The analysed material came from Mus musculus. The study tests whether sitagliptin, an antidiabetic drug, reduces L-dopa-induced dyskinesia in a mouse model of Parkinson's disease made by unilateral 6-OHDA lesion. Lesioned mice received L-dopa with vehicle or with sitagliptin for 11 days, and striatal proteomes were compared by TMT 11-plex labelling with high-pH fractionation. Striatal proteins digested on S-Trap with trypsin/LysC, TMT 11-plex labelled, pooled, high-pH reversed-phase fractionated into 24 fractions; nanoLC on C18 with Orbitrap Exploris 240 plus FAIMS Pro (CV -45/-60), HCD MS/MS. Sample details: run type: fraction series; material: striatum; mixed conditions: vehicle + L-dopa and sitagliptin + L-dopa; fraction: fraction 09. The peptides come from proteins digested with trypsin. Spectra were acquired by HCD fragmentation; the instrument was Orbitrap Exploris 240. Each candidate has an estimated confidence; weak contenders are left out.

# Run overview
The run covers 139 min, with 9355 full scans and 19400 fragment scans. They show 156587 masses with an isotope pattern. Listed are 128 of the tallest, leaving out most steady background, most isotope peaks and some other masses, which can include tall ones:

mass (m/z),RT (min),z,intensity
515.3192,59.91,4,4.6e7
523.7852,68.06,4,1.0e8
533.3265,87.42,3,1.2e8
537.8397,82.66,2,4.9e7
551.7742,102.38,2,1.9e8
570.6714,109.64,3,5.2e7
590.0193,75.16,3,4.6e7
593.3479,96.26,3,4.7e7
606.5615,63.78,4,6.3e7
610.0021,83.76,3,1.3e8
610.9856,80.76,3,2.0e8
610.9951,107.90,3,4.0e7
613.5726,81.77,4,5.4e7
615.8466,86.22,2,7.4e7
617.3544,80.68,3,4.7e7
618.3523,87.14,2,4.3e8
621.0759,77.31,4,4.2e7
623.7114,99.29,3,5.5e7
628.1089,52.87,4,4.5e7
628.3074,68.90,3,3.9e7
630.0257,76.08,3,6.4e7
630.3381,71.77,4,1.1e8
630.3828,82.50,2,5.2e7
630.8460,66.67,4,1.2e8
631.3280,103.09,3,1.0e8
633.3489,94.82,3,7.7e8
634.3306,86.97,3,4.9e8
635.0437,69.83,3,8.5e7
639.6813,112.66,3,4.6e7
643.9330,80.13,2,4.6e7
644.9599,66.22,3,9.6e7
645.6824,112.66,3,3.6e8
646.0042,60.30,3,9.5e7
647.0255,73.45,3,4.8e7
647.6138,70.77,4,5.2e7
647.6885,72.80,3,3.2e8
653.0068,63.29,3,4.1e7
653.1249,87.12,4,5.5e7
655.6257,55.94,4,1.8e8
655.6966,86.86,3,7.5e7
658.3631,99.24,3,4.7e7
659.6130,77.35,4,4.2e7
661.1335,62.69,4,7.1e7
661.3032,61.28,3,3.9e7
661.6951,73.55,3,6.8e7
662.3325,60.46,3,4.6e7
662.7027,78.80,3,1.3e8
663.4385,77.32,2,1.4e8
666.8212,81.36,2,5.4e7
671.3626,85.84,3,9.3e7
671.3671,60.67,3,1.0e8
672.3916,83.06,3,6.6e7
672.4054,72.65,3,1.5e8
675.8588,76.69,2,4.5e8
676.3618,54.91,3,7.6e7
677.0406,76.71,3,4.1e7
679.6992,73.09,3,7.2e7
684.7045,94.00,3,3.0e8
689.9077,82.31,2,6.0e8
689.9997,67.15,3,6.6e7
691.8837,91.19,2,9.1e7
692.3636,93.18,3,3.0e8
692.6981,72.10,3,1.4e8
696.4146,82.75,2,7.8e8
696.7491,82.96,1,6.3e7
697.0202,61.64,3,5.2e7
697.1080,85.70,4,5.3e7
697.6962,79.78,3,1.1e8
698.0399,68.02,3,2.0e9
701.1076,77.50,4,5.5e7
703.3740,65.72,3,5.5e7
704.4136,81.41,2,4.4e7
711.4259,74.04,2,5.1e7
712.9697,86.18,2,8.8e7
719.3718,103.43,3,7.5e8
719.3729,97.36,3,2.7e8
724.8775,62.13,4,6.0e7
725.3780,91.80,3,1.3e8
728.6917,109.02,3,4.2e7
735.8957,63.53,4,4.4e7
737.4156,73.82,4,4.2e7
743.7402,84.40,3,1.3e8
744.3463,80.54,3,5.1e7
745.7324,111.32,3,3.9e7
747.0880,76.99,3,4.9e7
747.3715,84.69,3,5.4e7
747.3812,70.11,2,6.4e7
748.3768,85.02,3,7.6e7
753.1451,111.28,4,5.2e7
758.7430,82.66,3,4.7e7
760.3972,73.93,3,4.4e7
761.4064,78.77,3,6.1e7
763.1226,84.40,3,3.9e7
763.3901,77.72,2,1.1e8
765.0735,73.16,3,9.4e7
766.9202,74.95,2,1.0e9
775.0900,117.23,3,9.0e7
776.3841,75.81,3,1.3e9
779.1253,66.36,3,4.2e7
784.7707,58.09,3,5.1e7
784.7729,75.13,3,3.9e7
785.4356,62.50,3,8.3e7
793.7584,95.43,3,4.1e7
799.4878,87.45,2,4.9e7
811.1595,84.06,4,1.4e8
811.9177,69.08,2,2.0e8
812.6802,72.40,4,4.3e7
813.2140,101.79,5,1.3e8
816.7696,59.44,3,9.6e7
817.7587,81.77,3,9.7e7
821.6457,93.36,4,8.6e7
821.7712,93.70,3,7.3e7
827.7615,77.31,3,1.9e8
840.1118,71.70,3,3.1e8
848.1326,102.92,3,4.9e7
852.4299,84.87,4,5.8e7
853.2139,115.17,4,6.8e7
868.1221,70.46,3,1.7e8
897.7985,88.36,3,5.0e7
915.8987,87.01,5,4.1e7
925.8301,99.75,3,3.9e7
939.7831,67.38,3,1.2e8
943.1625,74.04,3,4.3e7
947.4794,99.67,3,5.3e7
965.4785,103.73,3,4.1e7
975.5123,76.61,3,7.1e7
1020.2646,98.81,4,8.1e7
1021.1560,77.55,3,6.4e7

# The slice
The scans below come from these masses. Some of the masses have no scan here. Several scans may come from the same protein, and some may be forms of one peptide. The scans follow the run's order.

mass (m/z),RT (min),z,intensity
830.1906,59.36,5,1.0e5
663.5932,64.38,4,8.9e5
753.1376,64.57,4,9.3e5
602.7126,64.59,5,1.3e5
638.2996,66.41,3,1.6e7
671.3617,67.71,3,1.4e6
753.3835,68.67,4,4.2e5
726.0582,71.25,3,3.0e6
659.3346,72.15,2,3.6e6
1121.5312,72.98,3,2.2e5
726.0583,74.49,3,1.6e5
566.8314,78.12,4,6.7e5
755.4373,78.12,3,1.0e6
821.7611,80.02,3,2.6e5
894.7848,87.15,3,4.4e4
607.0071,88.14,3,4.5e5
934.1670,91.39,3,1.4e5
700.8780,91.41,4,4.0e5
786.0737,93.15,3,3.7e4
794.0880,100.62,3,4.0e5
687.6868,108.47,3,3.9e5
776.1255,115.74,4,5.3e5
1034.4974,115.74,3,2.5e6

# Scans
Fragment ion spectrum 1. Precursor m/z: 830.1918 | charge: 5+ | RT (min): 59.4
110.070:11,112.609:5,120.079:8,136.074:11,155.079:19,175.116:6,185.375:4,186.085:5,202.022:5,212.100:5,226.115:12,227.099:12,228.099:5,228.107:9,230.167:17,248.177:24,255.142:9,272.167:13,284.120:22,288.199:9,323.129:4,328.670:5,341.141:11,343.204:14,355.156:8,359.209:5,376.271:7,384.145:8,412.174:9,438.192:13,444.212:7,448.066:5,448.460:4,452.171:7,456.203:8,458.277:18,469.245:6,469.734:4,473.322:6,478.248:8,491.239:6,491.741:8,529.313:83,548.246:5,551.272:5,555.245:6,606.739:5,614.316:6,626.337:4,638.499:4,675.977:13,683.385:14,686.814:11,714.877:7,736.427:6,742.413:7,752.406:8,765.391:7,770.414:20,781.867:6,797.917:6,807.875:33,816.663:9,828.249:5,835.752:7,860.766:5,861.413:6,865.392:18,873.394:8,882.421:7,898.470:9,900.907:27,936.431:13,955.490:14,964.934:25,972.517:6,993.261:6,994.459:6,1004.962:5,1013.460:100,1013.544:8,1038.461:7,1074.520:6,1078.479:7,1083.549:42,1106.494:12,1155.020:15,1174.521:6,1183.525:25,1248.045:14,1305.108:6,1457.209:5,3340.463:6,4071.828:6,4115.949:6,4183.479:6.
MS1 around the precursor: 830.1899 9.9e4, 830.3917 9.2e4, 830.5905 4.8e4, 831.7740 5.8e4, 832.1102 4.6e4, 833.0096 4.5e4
Match: [+229.1629]-EVAPGSQGQPEGATIEGPGEPGAADLEGREASEEAAEAPR as its M+1 isotope (99%)
Protein: Chloride intracellular channel protein 6 (Clic6, Q8BHB9)
Ions assigned:
- 155.079: int(PG)
- 175.116: y(1)+
- 186.085: int(QG)
- 212.100: int(GPG)
- 226.115: int(QP)
- 227.099: int(PE)
- 230.167: intact tag
- 255.142: y(2)-NH3+
- 272.167: y(2)+
- 284.120: int(PEG)
- 341.141: int(EGPG)
- 343.204: y(3)+
- 355.156: int(QPE)
- 359.209: b(1)+
- 412.174: int(GQPE)
- 438.192: int(PGEPG)
- 444.212: int(REAS)
- 456.203: int(PEGAT)
- 458.277: b(2)+
- 529.313: b(3)+
- 555.245: int(PGSQGQ)
- 614.316: y(6)+
- 675.977: y(20)+++
- 683.385: b(5)+
- 686.814: y(13)++
- 742.413: a(6)+
- 752.406: b(6)-H2O+
- 770.414: b(6)+
- 807.875: y(15)++
- 865.392: y(16)++
- 898.470: b(7)+
- 900.907: y(17)++
- 936.431: y(18)++
- 955.490: b(8)+
- 964.934: y(19)++
- 1004.962: y(20)-NH3++
- 1013.460: y(20)++
- 1083.549: b(9)+
- 1106.494: y(22)++
- 1155.020: y(23)++
- 1174.521: y(24)-H2O++
- 1183.525: y(24)++
- 1248.045: y(25)++

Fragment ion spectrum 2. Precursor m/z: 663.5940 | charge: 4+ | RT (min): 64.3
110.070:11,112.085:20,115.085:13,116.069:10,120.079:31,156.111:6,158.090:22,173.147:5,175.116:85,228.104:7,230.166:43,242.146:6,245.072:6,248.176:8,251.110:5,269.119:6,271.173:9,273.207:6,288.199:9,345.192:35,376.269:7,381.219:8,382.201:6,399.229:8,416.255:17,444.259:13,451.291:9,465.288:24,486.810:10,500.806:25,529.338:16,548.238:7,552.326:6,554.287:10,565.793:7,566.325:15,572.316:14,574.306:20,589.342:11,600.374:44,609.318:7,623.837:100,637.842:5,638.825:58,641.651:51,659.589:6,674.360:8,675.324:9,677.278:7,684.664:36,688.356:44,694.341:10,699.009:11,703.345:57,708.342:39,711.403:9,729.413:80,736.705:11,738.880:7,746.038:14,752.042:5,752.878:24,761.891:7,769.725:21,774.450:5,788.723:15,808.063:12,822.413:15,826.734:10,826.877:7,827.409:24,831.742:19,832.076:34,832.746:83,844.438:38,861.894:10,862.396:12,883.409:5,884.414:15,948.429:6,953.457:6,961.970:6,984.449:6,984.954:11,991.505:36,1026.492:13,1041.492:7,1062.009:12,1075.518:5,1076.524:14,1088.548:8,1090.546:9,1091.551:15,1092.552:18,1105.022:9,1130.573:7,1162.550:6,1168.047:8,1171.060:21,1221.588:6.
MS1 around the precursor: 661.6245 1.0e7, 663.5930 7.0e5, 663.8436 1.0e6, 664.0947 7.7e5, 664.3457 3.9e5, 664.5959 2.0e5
Match: [+229.1629]-DVQK[+229.1629]AMDEERFDEAIQLR (99%)
Protein: ATP-dependent 6-phosphofructokinase, liver type (Pfkl, P12382)
Ions assigned:
- 112.085: imm R-NH3
- 120.079: imm F
- 158.090: y(1)-NH3+
- 175.116: y(1)+
- 230.166: intact tag
- 242.146: int(IQ)
- 245.072: int(DE)
- 271.173: y(2)-NH3+
- 288.199: y(2)+
- 345.192: b(1)+
- 399.229: y(3)-NH3+
- 416.255: y(3)+
- 444.259: b(2)+
- 465.288: b(4)++
- 500.806: b(5)++
- 529.338: y(4)+
- 548.238: int(ERFD)
- 554.287: b(10)+++
- 565.793: y(9)-NH3++
- 566.325: b(6)++
- 572.316: b(3)+
- 574.306: y(9)++
- 600.374: y(5)+
- 623.837: b(7)++
- 638.825: y(10)++
- 641.651: b(12)+++
- 684.664: b(13)+++
- 688.356: b(8)++
- 694.341: y(11)-H2O++
- 703.345: y(11)++
- 708.342: b(14)+++
- 711.403: y(6)-H2O+
- 729.413: y(6)+
- 736.705: y(16)+++
- 746.038: b(15)+++
- 752.878: b(9)++
- 769.725: y(17)+++
- 788.723: b(16)+++
- 822.413: b(10)-NH3++
- 827.409: y(7)-NH3+
- 844.438: y(7)+
- 861.894: y(14)++
- 862.396: y(14)++ isotope
- 953.457: b(12)-NH3++
- 961.970: b(12)++
- 991.505: y(8)+
- 1026.492: b(13)++
- 1062.009: b(14)++
- 1130.573: y(9)-NH3+

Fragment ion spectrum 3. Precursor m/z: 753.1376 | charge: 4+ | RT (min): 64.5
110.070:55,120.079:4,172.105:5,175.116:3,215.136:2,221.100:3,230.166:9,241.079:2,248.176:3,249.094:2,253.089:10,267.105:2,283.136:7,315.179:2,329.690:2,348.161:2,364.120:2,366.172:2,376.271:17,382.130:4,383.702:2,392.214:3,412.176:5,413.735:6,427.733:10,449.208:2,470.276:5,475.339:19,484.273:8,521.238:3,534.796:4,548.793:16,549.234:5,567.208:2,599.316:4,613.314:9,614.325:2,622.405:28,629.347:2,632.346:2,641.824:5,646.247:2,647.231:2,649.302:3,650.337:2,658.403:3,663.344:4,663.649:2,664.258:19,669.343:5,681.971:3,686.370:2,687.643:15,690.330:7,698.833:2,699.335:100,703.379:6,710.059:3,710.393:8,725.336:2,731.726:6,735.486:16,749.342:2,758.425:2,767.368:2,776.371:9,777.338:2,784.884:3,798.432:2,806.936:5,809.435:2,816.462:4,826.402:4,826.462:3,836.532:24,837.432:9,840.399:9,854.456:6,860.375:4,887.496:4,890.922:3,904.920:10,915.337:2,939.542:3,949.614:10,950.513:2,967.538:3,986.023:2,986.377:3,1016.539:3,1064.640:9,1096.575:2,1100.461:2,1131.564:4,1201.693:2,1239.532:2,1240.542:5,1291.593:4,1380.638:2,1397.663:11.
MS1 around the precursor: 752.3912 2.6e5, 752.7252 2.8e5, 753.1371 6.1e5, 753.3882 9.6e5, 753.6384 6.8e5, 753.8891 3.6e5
Match: [+229.1629]-RENGPALEEGDPGQEHDITLFVK[+229.1629] (99%)
Protein: Chloride intracellular channel protein 6 (Clic6, Q8BHB9)
Ions assigned:
- 110.070: imm H
- 120.079: imm F
- 215.136: int(IT)
- 230.166: intact tag
- 249.094: int(EH-H2O)
- 253.089: int(HD)
- 267.105: int(EH)
- 283.136: int(PGQ)
- 315.179: b(3)++
- 364.120: int(EHD-H2O)
- 366.172: int(HDI)
- 376.271: y(1)+
- 382.130: int(EHD)
- 383.702: b(5)-NH3++
- 392.214: b(5)++
- 412.176: int(PGQE)
- 427.733: b(6)++
- 475.339: y(2)+
- 484.273: b(7)++
- 548.793: b(8)++
- 549.234: int(PGQEH)
- 613.314: b(9)++
- 622.405: y(3)+
- 629.347: b(3)+
- 641.824: b(10)++
- 649.302: b(16)+++
- 664.258: int(PGQEHD)
- 669.343: b(4)-NH3+
- 686.370: b(4)+
- 687.643: b(17)+++
- 690.330: b(11)-H2O++
- 699.335: b(11)++
- 725.336: b(18)+++
- 735.486: y(4)+
- 767.368: b(13)-H2O++
- 776.371: b(13)++
- 798.432: y(12)-NH3++
- 806.936: y(12)++
- 826.462: a(6)+
- 836.532: y(5)+
- 837.432: b(6)-NH3+
- 840.399: b(14)++
- 854.456: b(6)+
- 904.920: b(15)++
- 939.542: a(7)+
- 949.614: y(6)+
- 950.513: b(7)-NH3+
- 967.538: b(7)+
- 1064.640: y(7)+
- 1096.575: b(8)+
- 1201.693: y(8)+
- 1380.638: b(11)-NH3+
- 1397.663: b(11)+

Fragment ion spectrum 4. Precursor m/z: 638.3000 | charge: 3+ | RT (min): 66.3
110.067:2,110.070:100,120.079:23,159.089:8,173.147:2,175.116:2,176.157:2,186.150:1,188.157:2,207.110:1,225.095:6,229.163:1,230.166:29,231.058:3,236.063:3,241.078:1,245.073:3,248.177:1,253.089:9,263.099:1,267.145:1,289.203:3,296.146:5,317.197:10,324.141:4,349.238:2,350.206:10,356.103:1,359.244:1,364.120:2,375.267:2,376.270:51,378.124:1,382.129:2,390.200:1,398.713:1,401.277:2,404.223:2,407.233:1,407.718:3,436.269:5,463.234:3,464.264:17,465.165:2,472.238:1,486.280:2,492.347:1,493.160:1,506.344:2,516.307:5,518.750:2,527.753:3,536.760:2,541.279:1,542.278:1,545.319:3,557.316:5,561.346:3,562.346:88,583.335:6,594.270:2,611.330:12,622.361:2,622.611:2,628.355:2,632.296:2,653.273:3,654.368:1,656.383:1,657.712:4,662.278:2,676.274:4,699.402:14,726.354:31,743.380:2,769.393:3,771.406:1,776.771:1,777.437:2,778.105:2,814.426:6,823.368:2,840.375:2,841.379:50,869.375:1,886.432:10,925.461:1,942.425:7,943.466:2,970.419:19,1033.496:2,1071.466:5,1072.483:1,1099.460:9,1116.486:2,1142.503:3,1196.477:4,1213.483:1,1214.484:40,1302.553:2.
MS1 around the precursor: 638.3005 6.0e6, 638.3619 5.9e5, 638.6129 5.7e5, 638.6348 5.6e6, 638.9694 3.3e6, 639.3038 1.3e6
Match: [+229.1629]-SFFDDEEDHWK[+229.1629] (99%)
Protein: Kinesin-like protein KIF3B (Kif3b, Q61771)
Ions assigned:
- 110.070: imm H
- 120.079: imm F
- 159.089: imm W
- 225.095: int(DH-CO)
- 230.166: intact tag
- 231.058: int(DD)
- 245.073: int(DE)
- 253.089: int(DH)
- 263.099: int(FD)
- 289.203: a(1)+
- 296.146: int(HW-CO)
- 317.197: b(1)+
- 324.141: int(HW)
- 350.206: y(3)++
- 359.244: y(1)-NH3+
- 364.120: int(EDH-H2O)
- 376.270: y(1)+
- 378.124: int(FDD)
- 382.129: int(EDH)
- 398.713: y(4)-H2O++
- 407.718: y(4)++
- 436.269: a(2)+
- 463.234: y(5)-H2O++
- 464.264: b(2)+
- 472.238: y(5)++
- 527.753: y(6)-H2O++
- 536.760: y(6)++
- 545.319: y(2)-NH3+
- 562.346: y(2)+
- 583.335: a(3)+
- 594.270: y(7)++
- 611.330: b(3)+
- 632.296: prec-H2O+++
- 676.274: b(9)++
- 699.402: y(3)+
- 726.354: b(4)+
- 814.426: y(4)+
- 823.368: b(5)-H2O+
- 841.379: b(5)+
- 925.461: y(5)-H2O+
- 942.425: a(6)+
- 943.466: y(5)+
- 970.419: b(6)+
- 1071.466: a(7)+
- 1099.460: b(7)+
- 1196.477: b(8)-H2O+
- 1214.484: b(8)+
- 1302.553: y(8)+

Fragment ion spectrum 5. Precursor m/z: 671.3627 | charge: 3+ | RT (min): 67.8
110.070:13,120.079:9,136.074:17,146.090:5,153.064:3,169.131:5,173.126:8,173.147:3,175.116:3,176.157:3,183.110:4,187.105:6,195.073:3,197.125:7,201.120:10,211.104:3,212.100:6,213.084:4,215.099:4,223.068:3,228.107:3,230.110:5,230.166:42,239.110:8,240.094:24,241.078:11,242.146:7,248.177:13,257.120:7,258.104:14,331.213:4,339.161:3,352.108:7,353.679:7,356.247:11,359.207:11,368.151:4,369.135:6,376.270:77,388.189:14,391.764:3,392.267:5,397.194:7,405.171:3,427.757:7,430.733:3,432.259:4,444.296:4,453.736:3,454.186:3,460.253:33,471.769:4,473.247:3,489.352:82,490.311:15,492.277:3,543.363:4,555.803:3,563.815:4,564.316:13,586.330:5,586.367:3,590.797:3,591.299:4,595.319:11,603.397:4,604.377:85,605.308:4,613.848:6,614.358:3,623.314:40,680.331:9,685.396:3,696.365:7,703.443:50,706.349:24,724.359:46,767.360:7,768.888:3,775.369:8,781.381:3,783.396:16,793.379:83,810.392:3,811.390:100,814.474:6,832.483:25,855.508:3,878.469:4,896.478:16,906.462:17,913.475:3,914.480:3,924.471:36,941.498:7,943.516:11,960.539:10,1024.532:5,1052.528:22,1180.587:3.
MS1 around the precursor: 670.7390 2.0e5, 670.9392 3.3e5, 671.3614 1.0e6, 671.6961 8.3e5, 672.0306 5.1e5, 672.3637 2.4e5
Match: [+229.1629]-ETYTSLQQEVDIK[+229.1629] (99%)
Protein: Kinesin-like protein KIF3B (Kif3b, Q61771)
Ions assigned:
- 136.074: imm Y
- 173.126: int(SL-CO)
- 183.110: int(SL-H2O)
- 187.105: int(VD-CO)
- 201.120: int(SL)
- 215.099: int(VD)
- 230.110: int(QE-CO)
- 230.166: intact tag
- 240.094: int(QE-H2O)
- 242.146: int(LQ)
- 257.120: int(QQ)
- 258.104: int(QE)
- 331.213: a(1)+
- 359.207: b(1)+
- 376.270: y(1)+
- 432.259: a(2)+
- 460.253: b(2)+
- 471.769: y(6)-H2O++
- 489.352: y(2)+
- 586.367: y(3)-H2O+
- 595.319: a(3)+
- 604.377: y(3)+
- 605.308: b(3)-H2O+
- 623.314: b(3)+
- 696.365: a(4)+
- 703.443: y(4)+
- 706.349: b(4)-H2O+
- 724.359: b(4)+
- 783.396: a(5)+
- 793.379: b(5)-H2O+
- 811.390: b(5)+
- 814.474: y(5)-H2O+
- 832.483: y(5)+
- 896.478: a(6)+
- 906.462: b(6)-H2O+
- 924.471: b(6)+
- 943.516: y(6)-NH3+
- 960.539: y(6)+
- 1024.532: a(7)+
- 1052.528: b(7)+
- 1180.587: b(8)+

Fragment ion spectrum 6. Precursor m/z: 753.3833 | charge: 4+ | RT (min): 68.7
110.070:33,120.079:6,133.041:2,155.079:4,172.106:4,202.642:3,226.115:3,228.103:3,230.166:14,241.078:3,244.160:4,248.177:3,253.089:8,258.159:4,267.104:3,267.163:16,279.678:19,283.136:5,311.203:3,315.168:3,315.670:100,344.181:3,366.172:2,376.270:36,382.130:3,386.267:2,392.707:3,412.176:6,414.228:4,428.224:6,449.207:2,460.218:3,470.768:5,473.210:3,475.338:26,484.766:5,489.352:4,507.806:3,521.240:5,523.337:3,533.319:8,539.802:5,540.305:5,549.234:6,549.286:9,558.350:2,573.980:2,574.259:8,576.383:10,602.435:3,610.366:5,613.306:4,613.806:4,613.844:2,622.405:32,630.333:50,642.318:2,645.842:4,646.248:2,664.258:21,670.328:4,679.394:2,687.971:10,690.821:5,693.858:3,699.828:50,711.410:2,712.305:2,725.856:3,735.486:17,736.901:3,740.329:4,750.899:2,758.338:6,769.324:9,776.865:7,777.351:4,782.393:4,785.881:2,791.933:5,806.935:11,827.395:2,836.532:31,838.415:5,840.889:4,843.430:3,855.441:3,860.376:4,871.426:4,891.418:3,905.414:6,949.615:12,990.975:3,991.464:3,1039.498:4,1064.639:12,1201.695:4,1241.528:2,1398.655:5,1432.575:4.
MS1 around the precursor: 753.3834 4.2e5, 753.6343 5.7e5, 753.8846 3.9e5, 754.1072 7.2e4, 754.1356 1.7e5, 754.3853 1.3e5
Against scan 3, the neutral mass is about 0.98 Da heavier. Recurring here: that scan's y(2)+, y(3)+, y(4)+, y(5)+, y(6)+, y(7)+, y(8)+ and y(12)++. Shifted by that mass, divided by the ion's charge: that scan's b(3)+ to 630.333, b(3)++ to 315.670, b(5)++ to 392.707, b(6)+ to 855.441, b(6)++ to 428.224.
Match: [+229.1629]-REN[+0.9840]GPALEEGDPGQEHDITLFVK[+229.1629] (98%)
Protein: Chloride intracellular channel protein 6 (Clic6, Q8BHB9)
Ions assigned:
- 110.070: imm H
- 120.079: imm F
- 155.079: int(GP)
- 226.115: int(GPA)
- 230.166: intact tag
- 253.089: int(HD)
- 258.159: b(2)++
- 267.104: int(EH)
- 283.136: int(PGQ)
- 315.670: b(3)++
- 344.181: b(4)++
- 366.172: int(HDI)
- 376.270: y(1)+
- 382.130: int(EHD)
- 386.267: b(1)+
- 392.707: b(5)++
- 412.176: int(PGQE)
- 428.224: b(6)++
- 475.338: y(2)+
- 484.766: b(7)++
- 549.234: int(PGQEH)
- 549.286: b(8)++
- 613.306: b(3)-NH3+
- 613.806: b(9)++
- 622.405: y(3)+
- 630.333: b(3)+
- 642.318: b(10)++
- 664.258: int(PGQEHD)
- 670.328: b(4)-NH3+
- 687.971: b(17)+++
- 690.821: b(11)-H2O++
- 699.828: b(11)++
- 735.486: y(4)+
- 776.865: b(13)++
- 806.935: y(12)++
- 836.532: y(5)+
- 838.415: b(6)-NH3+
- 840.889: b(14)++
- 855.441: b(6)+
- 905.414: b(15)++
- 949.615: y(6)+
- 1064.639: y(7)+
- 1201.695: y(8)+
- 1398.655: b(11)+

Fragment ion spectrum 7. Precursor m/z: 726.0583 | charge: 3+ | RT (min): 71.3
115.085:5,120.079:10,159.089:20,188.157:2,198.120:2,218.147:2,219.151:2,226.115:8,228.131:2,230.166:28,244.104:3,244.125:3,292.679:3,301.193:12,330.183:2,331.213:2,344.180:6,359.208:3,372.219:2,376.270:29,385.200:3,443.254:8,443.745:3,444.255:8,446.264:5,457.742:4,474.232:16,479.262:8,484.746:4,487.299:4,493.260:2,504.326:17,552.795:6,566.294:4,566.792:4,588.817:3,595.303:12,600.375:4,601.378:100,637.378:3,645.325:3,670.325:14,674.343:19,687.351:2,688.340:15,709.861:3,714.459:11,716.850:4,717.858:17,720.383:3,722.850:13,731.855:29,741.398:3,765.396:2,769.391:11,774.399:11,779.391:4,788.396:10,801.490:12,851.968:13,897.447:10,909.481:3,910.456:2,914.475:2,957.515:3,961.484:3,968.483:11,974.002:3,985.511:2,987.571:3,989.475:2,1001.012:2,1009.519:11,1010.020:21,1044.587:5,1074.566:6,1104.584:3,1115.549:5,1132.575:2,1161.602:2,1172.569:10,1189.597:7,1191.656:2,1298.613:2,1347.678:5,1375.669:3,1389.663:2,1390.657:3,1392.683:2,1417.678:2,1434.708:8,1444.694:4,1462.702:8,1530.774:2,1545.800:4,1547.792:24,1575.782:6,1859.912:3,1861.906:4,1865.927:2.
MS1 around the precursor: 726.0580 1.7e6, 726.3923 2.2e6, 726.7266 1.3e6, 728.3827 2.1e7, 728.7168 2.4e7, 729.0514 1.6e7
Match: [+229.1629]-EDGRVQAFGWSLPQK[+229.1629] (99%)
Protein: C-Jun-amino-terminal kinase-interacting protein 4 (Spag9, Q58A65)
Ions assigned:
- 120.079: imm F
- 159.089: imm W
- 198.120: int(PQ-CO)
- 226.115: int(PQ)
- 228.131: int(VQ)
- 230.166: intact tag
- 244.104: int(GW)
- 292.679: y(3)-NH3++
- 301.193: y(3)++
- 331.213: a(1)+
- 344.180: b(4)++
- 359.208: b(1)+
- 376.270: y(1)+
- 385.200: b(5)-NH3++
- 457.742: b(6)++
- 474.232: b(2)+
- 484.746: b(7)-NH3++
- 487.299: y(2)-NH3+
- 493.260: b(7)++
- 504.326: y(2)+
- 566.792: b(8)++
- 595.303: b(9)++
- 601.378: y(3)+
- 670.325: b(4)-NH3+
- 687.351: b(4)+
- 688.340: b(10)++
- 714.459: y(4)+
- 720.383: prec-NH3+++
- 722.850: b(11)-H2O++
- 731.855: b(11)++
- 769.391: b(5)-NH3+
- 779.391: b(12)-H2O++
- 788.396: b(12)++
- 801.490: y(5)+
- 851.968: y(13)++
- 897.447: b(6)-NH3+
- 909.481: y(14)++
- 914.475: b(6)+
- 957.515: a(7)+
- 968.483: b(7)-NH3+
- 985.511: b(7)+
- 987.571: y(6)+
- 1044.587: y(7)+
- 1104.584: a(8)+
- 1115.549: b(8)-NH3+
- 1132.575: b(8)+
- 1161.602: a(9)+
- 1172.569: b(9)-NH3+
- 1189.597: b(9)+
- 1191.656: y(8)+
- 1347.678: a(10)+
- 1375.669: b(10)+
- 1434.708: a(11)+
- 1444.694: b(11)-H2O+
- 1462.702: b(11)+
- 1547.792: a(12)+
- 1575.782: b(12)+

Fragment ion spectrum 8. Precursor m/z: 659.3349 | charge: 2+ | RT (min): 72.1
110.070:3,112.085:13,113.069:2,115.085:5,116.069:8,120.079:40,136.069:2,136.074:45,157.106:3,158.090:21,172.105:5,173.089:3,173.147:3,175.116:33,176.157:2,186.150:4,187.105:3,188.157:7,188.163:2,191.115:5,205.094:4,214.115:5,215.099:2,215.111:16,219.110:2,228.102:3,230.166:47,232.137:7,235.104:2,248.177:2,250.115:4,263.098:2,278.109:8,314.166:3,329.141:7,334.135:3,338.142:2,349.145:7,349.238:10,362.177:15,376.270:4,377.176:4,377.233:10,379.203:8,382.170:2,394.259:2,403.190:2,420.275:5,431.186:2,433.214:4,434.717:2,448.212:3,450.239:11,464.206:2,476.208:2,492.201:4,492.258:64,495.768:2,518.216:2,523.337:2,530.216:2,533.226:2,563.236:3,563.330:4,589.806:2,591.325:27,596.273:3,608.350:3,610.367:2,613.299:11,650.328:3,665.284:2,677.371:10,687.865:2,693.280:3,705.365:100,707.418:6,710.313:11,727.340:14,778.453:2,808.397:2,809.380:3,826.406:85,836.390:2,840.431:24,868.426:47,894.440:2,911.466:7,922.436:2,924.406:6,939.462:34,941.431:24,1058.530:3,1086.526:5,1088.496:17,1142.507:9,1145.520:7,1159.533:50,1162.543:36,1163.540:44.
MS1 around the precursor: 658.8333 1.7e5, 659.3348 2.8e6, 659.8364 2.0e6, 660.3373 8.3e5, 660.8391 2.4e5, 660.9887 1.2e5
Match: [+229.1629]-FDVNYAFGR (99%)
Protein: E3 ubiquitin-protein ligase HACE1 (Hace1, Q3U0D9)
Ions assigned:
- 112.085: imm R-NH3
- 120.079: imm F
- 136.074: imm Y
- 157.106: y(1)-H2O+
- 158.090: y(1)-NH3+
- 175.116: y(1)+
- 187.105: int(DV-CO)
- 191.115: int(AF-CO)
- 205.094: int(FG)
- 214.115: int(VN)
- 215.099: int(DV)
- 215.111: y(2)-NH3+
- 219.110: int(AF)
- 230.166: intact tag
- 232.137: y(2)+
- 235.104: int(YA)
- 250.115: int(NY-CO)
- 278.109: int(NY)
- 329.141: int(DVN)
- 349.145: int(NYA)
- 349.238: a(1)+
- 362.177: y(3)-NH3+
- 377.176: int(VNY)
- 377.233: b(1)+
- 379.203: y(3)+
- 382.170: int(YAF)
- 433.214: y(4)-NH3+
- 448.212: int(VNYA)
- 450.239: y(4)+
- 492.201: int(DVNY)
- 492.258: b(2)+
- 563.330: a(3)+
- 591.325: b(3)+
- 596.273: y(5)-NH3+
- 613.299: y(5)+
- 650.328: prec-H2O++
- 677.371: a(4)+
- 705.365: b(4)+
- 710.313: y(6)-NH3+
- 727.340: y(6)+
- 809.380: y(7)-NH3+
- 826.406: y(7)+
- 840.431: a(5)+
- 868.426: b(5)+
- 911.466: a(6)+
- 922.436: b(6)-NH3+
- 924.406: y(8)-NH3+
- 939.462: b(6)+
- 941.431: y(8)+
- 1058.530: a(7)+
- 1086.526: b(7)+

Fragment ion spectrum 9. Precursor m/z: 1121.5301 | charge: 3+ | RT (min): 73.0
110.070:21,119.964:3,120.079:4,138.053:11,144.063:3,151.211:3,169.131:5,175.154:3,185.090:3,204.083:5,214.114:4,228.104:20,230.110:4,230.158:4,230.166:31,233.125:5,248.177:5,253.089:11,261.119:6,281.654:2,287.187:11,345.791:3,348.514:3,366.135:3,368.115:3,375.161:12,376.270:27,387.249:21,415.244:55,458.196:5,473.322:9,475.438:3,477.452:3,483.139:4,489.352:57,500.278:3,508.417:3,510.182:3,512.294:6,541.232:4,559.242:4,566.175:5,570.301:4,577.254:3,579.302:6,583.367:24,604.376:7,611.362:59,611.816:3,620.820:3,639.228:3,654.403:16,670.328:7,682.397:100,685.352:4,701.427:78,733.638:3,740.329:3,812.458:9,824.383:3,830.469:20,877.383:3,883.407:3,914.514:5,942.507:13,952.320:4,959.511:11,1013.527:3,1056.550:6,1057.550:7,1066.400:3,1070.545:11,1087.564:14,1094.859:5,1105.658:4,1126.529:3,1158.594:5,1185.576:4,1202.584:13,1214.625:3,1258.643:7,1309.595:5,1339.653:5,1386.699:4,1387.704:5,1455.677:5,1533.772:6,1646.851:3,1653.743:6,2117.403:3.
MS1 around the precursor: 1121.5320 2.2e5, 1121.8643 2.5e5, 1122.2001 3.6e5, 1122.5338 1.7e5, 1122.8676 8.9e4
Match: [+229.1629]-GQPVAPYNTTQFLM[+15.9949]DDHDQEEPDLK[+229.1629] (99%)
Protein: Protein HEXIM1 (Hexim1, Q8R409)
Ions assigned:
- 110.070: imm H
- 120.079: imm F
- 230.110: int(TQ)
- 230.166: intact tag
- 233.125: int(PY-CO)
- 253.089: int(DH)
- 261.119: int(PY)
- 287.187: b(1)+
- 368.115: int(DDH)
- 375.161: int(PYN)
- 376.270: y(1)+
- 387.249: a(2)+
- 415.244: b(2)+
- 483.139: int(DDHD)
- 489.352: y(2)+
- 510.182: int(HDQE)
- 512.294: b(3)+
- 577.254: int(PYNTT)
- 583.367: a(4)+
- 604.376: y(3)+
- 611.362: b(4)+
- 654.403: a(5)+
- 670.328: y(9)++
- 682.397: b(5)+
- 701.427: y(4)+
- 812.458: y(5)-H2O+
- 830.469: y(5)+
- 914.514: a(7)+
- 942.507: b(7)+
- 959.511: y(6)+
- 1056.550: b(8)+
- 1057.550: b(8)+ isotope
- 1070.545: y(7)-NH3+
- 1087.564: y(7)+
- 1202.584: y(8)+
- 1258.643: b(10)+
- 1339.653: y(9)+
- 1386.699: b(11)+
- 1387.704: b(11)+ isotope
- 1533.772: b(12)+
- 1646.851: b(13)+

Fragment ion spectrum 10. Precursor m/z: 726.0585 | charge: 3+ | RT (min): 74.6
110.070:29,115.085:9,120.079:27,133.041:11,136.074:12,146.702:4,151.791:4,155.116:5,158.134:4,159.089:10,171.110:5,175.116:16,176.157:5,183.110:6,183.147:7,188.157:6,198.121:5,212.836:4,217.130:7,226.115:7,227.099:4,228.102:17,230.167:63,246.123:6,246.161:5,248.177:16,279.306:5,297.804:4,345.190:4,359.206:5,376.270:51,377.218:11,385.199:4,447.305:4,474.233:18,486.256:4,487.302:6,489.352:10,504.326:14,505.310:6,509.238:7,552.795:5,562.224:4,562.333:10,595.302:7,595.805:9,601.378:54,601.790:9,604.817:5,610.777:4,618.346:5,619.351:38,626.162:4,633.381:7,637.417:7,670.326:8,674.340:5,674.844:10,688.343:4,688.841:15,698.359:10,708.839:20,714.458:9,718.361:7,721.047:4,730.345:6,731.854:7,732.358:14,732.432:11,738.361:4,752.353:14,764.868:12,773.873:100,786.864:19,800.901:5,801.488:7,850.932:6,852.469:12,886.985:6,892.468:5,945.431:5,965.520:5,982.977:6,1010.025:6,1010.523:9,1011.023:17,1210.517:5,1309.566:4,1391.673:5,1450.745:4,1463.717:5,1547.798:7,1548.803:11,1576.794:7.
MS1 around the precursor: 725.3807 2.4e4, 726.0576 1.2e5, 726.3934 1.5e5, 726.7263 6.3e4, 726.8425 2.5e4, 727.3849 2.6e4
The same precursor as scan 7, but 3 min later. Shared peaks include scan 7's b(9)++, b(10)++, b(11)++, y(1)+, y(2)+, y(3)+, y(4)+ and y(5)+.
Match: [+229.1629]-EDGRVQAFGWSLPQK[+229.1629] (99%)
Protein: C-Jun-amino-terminal kinase-interacting protein 4 (Spag9, Q58A65)
Ions assigned:
- 120.079: imm F
- 159.089: imm W
- 230.167: intact tag
- 359.206: b(1)+
- 376.270: y(1)+
- 385.199: b(5)-NH3++
- 474.233: b(2)+
- 487.302: y(2)-NH3+
- 504.326: y(2)+
- 595.302: b(9)++
- 595.805: b(9)++ isotope
- 601.378: y(3)+
- 670.326: b(4)-NH3+
- 688.343: b(10)++
- 714.458: y(4)+
- 731.854: b(11)++
- 801.488: y(5)+

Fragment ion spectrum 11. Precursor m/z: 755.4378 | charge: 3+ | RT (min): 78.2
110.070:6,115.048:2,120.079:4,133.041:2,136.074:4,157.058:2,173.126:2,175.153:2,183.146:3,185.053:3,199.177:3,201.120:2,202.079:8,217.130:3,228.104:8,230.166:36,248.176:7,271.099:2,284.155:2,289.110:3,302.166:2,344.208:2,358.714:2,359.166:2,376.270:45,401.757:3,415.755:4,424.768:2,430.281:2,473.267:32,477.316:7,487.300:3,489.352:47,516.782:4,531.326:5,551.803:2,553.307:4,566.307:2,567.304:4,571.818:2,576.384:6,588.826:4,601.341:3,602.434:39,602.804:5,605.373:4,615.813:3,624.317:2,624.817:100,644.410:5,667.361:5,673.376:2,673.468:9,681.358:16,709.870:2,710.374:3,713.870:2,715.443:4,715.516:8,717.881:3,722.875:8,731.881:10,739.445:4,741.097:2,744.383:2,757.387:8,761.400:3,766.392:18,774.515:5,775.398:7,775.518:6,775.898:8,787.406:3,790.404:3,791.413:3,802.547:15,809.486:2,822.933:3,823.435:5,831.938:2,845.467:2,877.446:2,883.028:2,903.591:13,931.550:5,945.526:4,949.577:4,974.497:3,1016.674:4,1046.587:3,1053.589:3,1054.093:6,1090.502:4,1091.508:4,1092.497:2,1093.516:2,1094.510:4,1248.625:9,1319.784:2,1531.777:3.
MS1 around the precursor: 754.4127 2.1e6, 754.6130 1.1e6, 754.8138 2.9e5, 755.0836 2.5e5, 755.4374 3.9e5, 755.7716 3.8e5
Match: [+229.1629]-NK[+229.1629]EDSTDITSILLK[+229.1629] (99%)
Protein: E3 ubiquitin-protein ligase HACE1 (Hace1, Q3U0D9)
Ions assigned:
- 173.126: int(SI-CO)
- 201.120: int(SI)
- 230.166: intact tag
- 284.155: int(ITS-H2O)
- 302.166: int(ITS)
- 344.208: b(1)+
- 376.270: y(1)+
- 415.755: b(3)++
- 473.267: b(4)++
- 487.300: int(K[+229.1629]E)
- 489.352: y(2)+
- 516.782: b(5)++
- 567.304: b(6)++
- 602.434: y(3)+
- 615.813: b(7)-H2O++
- 624.817: b(7)++
- 673.468: a(2)+
- 681.358: b(8)++
- 715.516: y(4)+
- 722.875: b(9)-H2O++
- 731.881: b(9)++
- 766.392: b(10)-H2O++
- 775.398: b(10)++
- 775.898: b(10)++ isotope
- 802.547: y(5)+
- 822.933: b(11)-H2O++
- 823.435: b(11)-H2O++ isotope
- 831.938: b(11)++
- 903.591: y(6)+
- 945.526: b(4)+
- 1016.674: y(7)+
- 1248.625: b(7)+
- 1319.784: y(10)+
- 1531.777: b(10)-H2O+

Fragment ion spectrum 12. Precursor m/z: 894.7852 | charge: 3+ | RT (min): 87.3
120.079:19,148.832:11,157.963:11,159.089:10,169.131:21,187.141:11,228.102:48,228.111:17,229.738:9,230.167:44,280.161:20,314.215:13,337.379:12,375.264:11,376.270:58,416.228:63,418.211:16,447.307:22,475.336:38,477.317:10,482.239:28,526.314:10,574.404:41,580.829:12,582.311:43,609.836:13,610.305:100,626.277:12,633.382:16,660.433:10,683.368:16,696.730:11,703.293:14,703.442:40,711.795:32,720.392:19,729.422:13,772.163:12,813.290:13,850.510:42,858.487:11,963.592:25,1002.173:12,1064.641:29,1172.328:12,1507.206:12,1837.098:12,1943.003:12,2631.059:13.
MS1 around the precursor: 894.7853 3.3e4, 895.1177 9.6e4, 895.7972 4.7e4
Match: [+229.1629]-AN[+0.9840]GHPQQN[+0.9840]GDGDPVTLFEVVK[+229.1629] (95%)
Protein: Cohesin subunit SA-1 (Stag1, Q9D3E6)
Ions assigned:
- 120.079: imm F
- 230.167: intact tag
- 376.270: y(1)+
- 416.228: b(2)+
- 418.211: b(6)++
- 475.336: y(2)+
- 482.239: b(7)++
- 574.404: y(3)+
- 582.311: a(4)+
- 610.305: b(4)+
- 703.442: y(4)+
- 711.795: b(12)++
- 850.510: y(5)+
- 963.592: y(6)+
- 1064.641: y(7)+

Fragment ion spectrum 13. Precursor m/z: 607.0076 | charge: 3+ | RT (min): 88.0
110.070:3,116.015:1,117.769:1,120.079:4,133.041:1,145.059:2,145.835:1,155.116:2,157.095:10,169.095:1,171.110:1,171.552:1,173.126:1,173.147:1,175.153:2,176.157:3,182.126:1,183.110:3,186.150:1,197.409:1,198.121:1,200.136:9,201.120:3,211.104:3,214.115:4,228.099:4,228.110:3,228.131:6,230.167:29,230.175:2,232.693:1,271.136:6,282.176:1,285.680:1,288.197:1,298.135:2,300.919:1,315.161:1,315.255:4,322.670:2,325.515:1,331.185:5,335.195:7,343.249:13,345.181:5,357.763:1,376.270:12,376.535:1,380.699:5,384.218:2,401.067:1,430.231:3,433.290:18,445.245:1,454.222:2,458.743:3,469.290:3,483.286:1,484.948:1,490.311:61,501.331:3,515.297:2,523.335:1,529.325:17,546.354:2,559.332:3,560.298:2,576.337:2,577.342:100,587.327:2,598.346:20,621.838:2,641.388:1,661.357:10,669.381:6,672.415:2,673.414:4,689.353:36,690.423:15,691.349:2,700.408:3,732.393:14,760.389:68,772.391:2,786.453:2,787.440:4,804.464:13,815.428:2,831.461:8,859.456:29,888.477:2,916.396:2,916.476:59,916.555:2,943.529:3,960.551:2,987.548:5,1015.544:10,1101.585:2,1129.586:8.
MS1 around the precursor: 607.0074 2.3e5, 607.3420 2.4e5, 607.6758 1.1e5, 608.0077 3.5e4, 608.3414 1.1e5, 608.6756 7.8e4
Match: [+229.1629]-LWC[+57.0215]AVGVNLSGGK[+229.1629] (99%)
Protein: C-Jun-amino-terminal kinase-interacting protein 4 (Spag9, Q58A65)
Ions assigned:
- 133.041: imm C(cam)
- 145.059: int(SG)
- 157.095: int(VG)
- 171.110: int(AV)
- 173.126: int(LS-CO)
- 183.110: int(LS-H2O)
- 200.136: int(NL-CO)
- 201.120: int(LS)
- 214.115: int(VN)
- 228.131: int(NL)
- 230.167: intact tag
- 271.136: int(GVN)
- 315.161: int(NLS)
- 315.255: a(1)+
- 343.249: b(1)+
- 376.270: y(1)+
- 384.218: int(GVNL)
- 433.290: y(2)+
- 490.311: y(3)+
- 501.331: a(2)+
- 529.325: b(2)+
- 559.332: y(4)-H2O+
- 577.342: y(4)+
- 661.357: a(3)+
- 672.415: y(5)-H2O+
- 689.353: b(3)+
- 690.423: y(5)+
- 732.393: a(4)+
- 760.389: b(4)+
- 786.453: y(6)-H2O+
- 787.440: y(6)-NH3+
- 804.464: y(6)+
- 831.461: a(5)+
- 859.456: b(5)+
- 888.477: a(6)+
- 916.476: b(6)+
- 943.529: y(8)-NH3+
- 960.551: y(8)+
- 987.548: a(7)+
- 1015.544: b(7)+
- 1101.585: a(8)+
- 1129.586: b(8)+

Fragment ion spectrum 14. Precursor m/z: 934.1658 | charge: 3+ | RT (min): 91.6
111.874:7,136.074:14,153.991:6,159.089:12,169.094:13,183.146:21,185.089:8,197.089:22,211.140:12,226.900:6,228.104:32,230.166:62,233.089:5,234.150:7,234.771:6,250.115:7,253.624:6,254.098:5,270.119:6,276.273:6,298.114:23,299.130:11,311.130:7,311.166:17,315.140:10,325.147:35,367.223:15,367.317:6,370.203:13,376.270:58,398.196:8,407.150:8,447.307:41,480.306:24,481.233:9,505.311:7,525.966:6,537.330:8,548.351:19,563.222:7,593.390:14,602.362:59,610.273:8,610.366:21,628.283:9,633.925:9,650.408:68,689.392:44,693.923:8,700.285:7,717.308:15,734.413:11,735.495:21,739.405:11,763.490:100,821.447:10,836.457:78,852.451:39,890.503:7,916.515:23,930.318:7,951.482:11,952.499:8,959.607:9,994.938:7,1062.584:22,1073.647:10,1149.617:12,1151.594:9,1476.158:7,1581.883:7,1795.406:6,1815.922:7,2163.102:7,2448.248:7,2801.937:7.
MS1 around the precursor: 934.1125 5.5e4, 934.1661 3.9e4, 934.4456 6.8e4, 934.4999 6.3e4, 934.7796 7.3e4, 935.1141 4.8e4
Match: [+229.1629]-HILGIPVNYQDVASIDPEYAK[+229.1629] (99%)
Protein: E3 ubiquitin-protein ligase HACE1 (Hace1, Q3U0D9)
Ions assigned:
- 136.074: imm Y
- 230.166: intact tag
- 311.166: int(PVN)
- 367.223: b(1)+
- 370.203: y(4)++
- 376.270: y(1)+
- 407.150: int(YQD)
- 447.307: y(2)+
- 480.306: b(2)+
- 537.330: b(8)++
- 593.390: b(3)+
- 610.366: y(3)+
- 650.408: b(4)+
- 717.308: int(PVNYQD)
- 735.495: a(5)+
- 739.405: y(4)+
- 763.490: b(5)+
- 836.457: y(5)+
- 951.482: y(6)+
- 959.607: b(7)+
- 1073.647: b(8)+
- 1151.594: y(8)+

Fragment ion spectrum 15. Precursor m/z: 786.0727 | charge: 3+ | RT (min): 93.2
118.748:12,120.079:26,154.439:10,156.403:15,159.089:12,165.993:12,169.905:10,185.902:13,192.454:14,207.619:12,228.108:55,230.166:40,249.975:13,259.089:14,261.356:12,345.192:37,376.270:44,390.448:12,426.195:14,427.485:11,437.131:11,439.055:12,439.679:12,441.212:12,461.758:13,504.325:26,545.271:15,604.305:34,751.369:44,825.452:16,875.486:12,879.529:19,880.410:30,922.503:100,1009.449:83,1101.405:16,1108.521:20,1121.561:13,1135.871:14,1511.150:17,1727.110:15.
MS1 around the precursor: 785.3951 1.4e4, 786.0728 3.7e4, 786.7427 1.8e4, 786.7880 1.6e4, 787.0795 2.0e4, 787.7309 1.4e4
Match: [+229.1629]-N[+0.9840]ASTFEEVVQVPSAYQK[+229.1629] (99%)
Protein: Src substrate cortactin (Cttn, Q60598)
Ions assigned:
- 120.079: imm F
- 230.166: intact tag
- 259.089: int(EE)
- 345.192: b(1)+
- 376.270: y(1)+
- 461.758: y(6)++
- 504.325: y(2)+
- 604.305: b(4)+
- 751.369: b(5)+
- 825.452: y(5)+
- 880.410: b(6)+
- 922.503: y(6)+
- 1009.449: b(7)+
- 1108.521: b(8)+

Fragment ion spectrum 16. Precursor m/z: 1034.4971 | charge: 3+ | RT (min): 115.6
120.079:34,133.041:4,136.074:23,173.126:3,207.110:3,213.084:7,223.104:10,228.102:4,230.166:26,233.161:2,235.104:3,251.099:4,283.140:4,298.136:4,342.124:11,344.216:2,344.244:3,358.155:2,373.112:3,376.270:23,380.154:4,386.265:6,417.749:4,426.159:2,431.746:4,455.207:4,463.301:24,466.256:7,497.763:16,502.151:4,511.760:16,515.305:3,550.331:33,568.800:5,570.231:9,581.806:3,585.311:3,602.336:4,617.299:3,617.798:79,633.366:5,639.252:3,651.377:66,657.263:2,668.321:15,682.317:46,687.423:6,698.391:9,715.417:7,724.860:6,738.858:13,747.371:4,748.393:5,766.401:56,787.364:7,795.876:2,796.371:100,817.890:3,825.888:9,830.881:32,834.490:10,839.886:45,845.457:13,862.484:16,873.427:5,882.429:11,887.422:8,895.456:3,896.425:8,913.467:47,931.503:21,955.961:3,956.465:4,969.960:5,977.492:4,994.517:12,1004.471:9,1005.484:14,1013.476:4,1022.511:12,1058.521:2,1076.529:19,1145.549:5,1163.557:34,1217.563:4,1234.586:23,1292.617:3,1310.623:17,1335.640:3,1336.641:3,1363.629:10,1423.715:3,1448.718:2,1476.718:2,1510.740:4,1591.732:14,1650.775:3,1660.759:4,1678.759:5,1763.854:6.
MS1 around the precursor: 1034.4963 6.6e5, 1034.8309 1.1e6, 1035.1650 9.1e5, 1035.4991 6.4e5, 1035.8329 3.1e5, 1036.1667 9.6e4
Match: [+229.1629]-RESLFC[+57.0215]PDELDSLFSYFDTSSK[+229.1629] (99%)
Protein: Arf-GAP with coiled-coil, ANK repeat and PH domain-containing protein (Acap2, A0A338P6P6)
Ions assigned:
- 120.079: imm F
- 133.041: imm C(cam)
- 136.074: imm Y
- 207.110: int(FS-CO)
- 213.084: int(PD)
- 223.104: int(SY-CO)
- 230.166: intact tag
- 235.104: int(FS)
- 251.099: int(SY)
- 342.124: int(PDE)
- 358.155: int(DEL)
- 373.112: int(C[+57.0215]PD)
- 376.270: y(1)+
- 386.265: b(1)+
- 426.159: int(YFD)
- 431.746: b(5)++
- 455.207: int(PDEL)
- 463.301: y(2)+
- 502.151: int(C[+57.0215]PDE)
- 511.760: b(6)++
- 515.305: b(2)+
- 550.331: y(3)+
- 570.231: int(PDELD)
- 585.311: b(3)-NH3+
- 602.336: b(3)+
- 617.798: b(8)++
- 633.366: y(4)-H2O+
- 651.377: y(4)+
- 657.263: int(PDELDS)
- 682.317: b(9)++
- 687.423: a(4)+
- 698.391: b(4)-NH3+
- 715.417: b(4)+
- 738.858: b(10)++
- 748.393: y(5)-H2O+
- 766.401: y(5)+
- 787.364: b(11)-H2O++
- 796.371: b(11)++
- 830.881: b(12)-H2O++
- 834.490: a(5)+
- 839.886: b(12)++
- 845.457: b(5)-NH3+
- 862.484: b(5)+
- 887.422: b(13)-H2O++
- 895.456: y(6)-H2O+
- 896.425: b(13)++
- 913.467: y(6)+
- 969.960: b(14)++
- 994.517: a(6)+
- 1004.471: b(15)-H2O++
- 1005.484: b(6)-NH3+
- 1013.476: b(15)++
- 1022.511: b(6)+
- 1058.521: y(7)-H2O+
- 1076.529: y(7)+
- 1145.549: y(8)-H2O+
- 1163.557: y(8)+
- 1217.563: b(8)-NH3+
- 1234.586: b(8)+
- 1292.617: y(9)-H2O+
- 1310.623: y(9)+
- 1335.640: a(9)+
- 1336.641: a(9)+ isotope
- 1363.629: b(9)+
- 1423.715: y(10)+
- 1448.718: a(10)+
- 1476.718: b(10)+
- 1510.740: y(11)+
- 1591.732: b(11)+
- 1650.775: a(12)+
- 1660.759: b(12)-H2O+
- 1678.759: b(12)+

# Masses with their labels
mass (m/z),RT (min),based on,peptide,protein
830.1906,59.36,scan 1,[+229.1629]-EVAPGSQGQPEGATIEGPGEPGAADLEGREASEEAAEAPR as its M+1 isotope,Clic6
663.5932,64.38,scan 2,[+229.1629]-DVQK[+229.1629]AMDEERFDEAIQLR,Pfkl
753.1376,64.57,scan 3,[+229.1629]-RENGPALEEGDPGQEHDITLFVK[+229.1629],Clic6
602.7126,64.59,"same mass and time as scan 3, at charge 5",[+229.1629]-RENGPALEEGDPGQEHDITLFVK[+229.1629],Clic6
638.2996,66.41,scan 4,[+229.1629]-SFFDDEEDHWK[+229.1629],Kif3b
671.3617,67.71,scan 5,[+229.1629]-ETYTSLQQEVDIK[+229.1629],Kif3b
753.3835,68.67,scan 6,[+229.1629]-REN[+0.9840]GPALEEGDPGQEHDITLFVK[+229.1629],Clic6
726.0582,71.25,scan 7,[+229.1629]-EDGRVQAFGWSLPQK[+229.1629],Spag9
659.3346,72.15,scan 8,[+229.1629]-FDVNYAFGR,Hace1
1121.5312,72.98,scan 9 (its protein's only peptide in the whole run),[+229.1629]-GQPVAPYNTTQFLM[+15.9949]DDHDQEEPDLK[+229.1629],Hexim1 (rests on one peptide)
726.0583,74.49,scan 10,[+229.1629]-EDGRVQAFGWSLPQK[+229.1629],Spag9
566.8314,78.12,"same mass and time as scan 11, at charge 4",[+229.1629]-NK[+229.1629]EDSTDITSILLK[+229.1629],Hace1
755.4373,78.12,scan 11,[+229.1629]-NK[+229.1629]EDSTDITSILLK[+229.1629],Hace1
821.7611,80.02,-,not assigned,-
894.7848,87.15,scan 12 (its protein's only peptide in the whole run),[+229.1629]-AN[+0.9840]GHPQQN[+0.9840]GDGDPVTLFEVVK[+229.1629],Stag1 (rests on one peptide)
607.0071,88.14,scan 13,[+229.1629]-LWC[+57.0215]AVGVNLSGGK[+229.1629],Spag9
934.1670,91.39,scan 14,[+229.1629]-HILGIPVNYQDVASIDPEYAK[+229.1629],Hace1
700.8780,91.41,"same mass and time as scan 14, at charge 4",[+229.1629]-HILGIPVNYQDVASIDPEYAK[+229.1629],Hace1
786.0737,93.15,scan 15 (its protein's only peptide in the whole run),[+229.1629]-N[+0.9840]ASTFEEVVQVPSAYQK[+229.1629],Cttn (rests on one peptide)
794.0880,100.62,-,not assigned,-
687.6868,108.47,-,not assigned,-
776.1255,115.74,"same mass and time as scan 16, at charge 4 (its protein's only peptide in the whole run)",[+229.1629]-RESLFC[+57.0215]PDELDSLFSYFDTSSK[+229.1629],Acap2 (rests on one peptide)
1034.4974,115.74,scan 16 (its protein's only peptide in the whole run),[+229.1629]-RESLFC[+57.0215]PDELDSLFSYFDTSSK[+229.1629],Acap2 (rests on one peptide)

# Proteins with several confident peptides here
- Scans 1, 3 and 6: 2 peptides of Chloride intracellular channel protein 6 (Clic6, Q8BHB9). These scans cover residues 9-48 and 346-368 of its 596 residues.
- Scans 4 and 5: 2 peptides of Kinesin-like protein KIF3B (Kif3b, Q61771). These scans cover residues 525-537 and 603-613 of its 747 residues.
- Scans 7, 10 and 13: 2 peptides of C-Jun-amino-terminal kinase-interacting protein 4 (Spag9, Q58A65). These scans cover residues 639-653 and 687-699 of its 1321 residues.
- Scans 8, 11 and 14: 3 peptides of E3 ubiquitin-protein ligase HACE1 (Hace1, Q3U0D9). These scans cover residues 55-63, 381-394 and 669-689 of its 909 residues.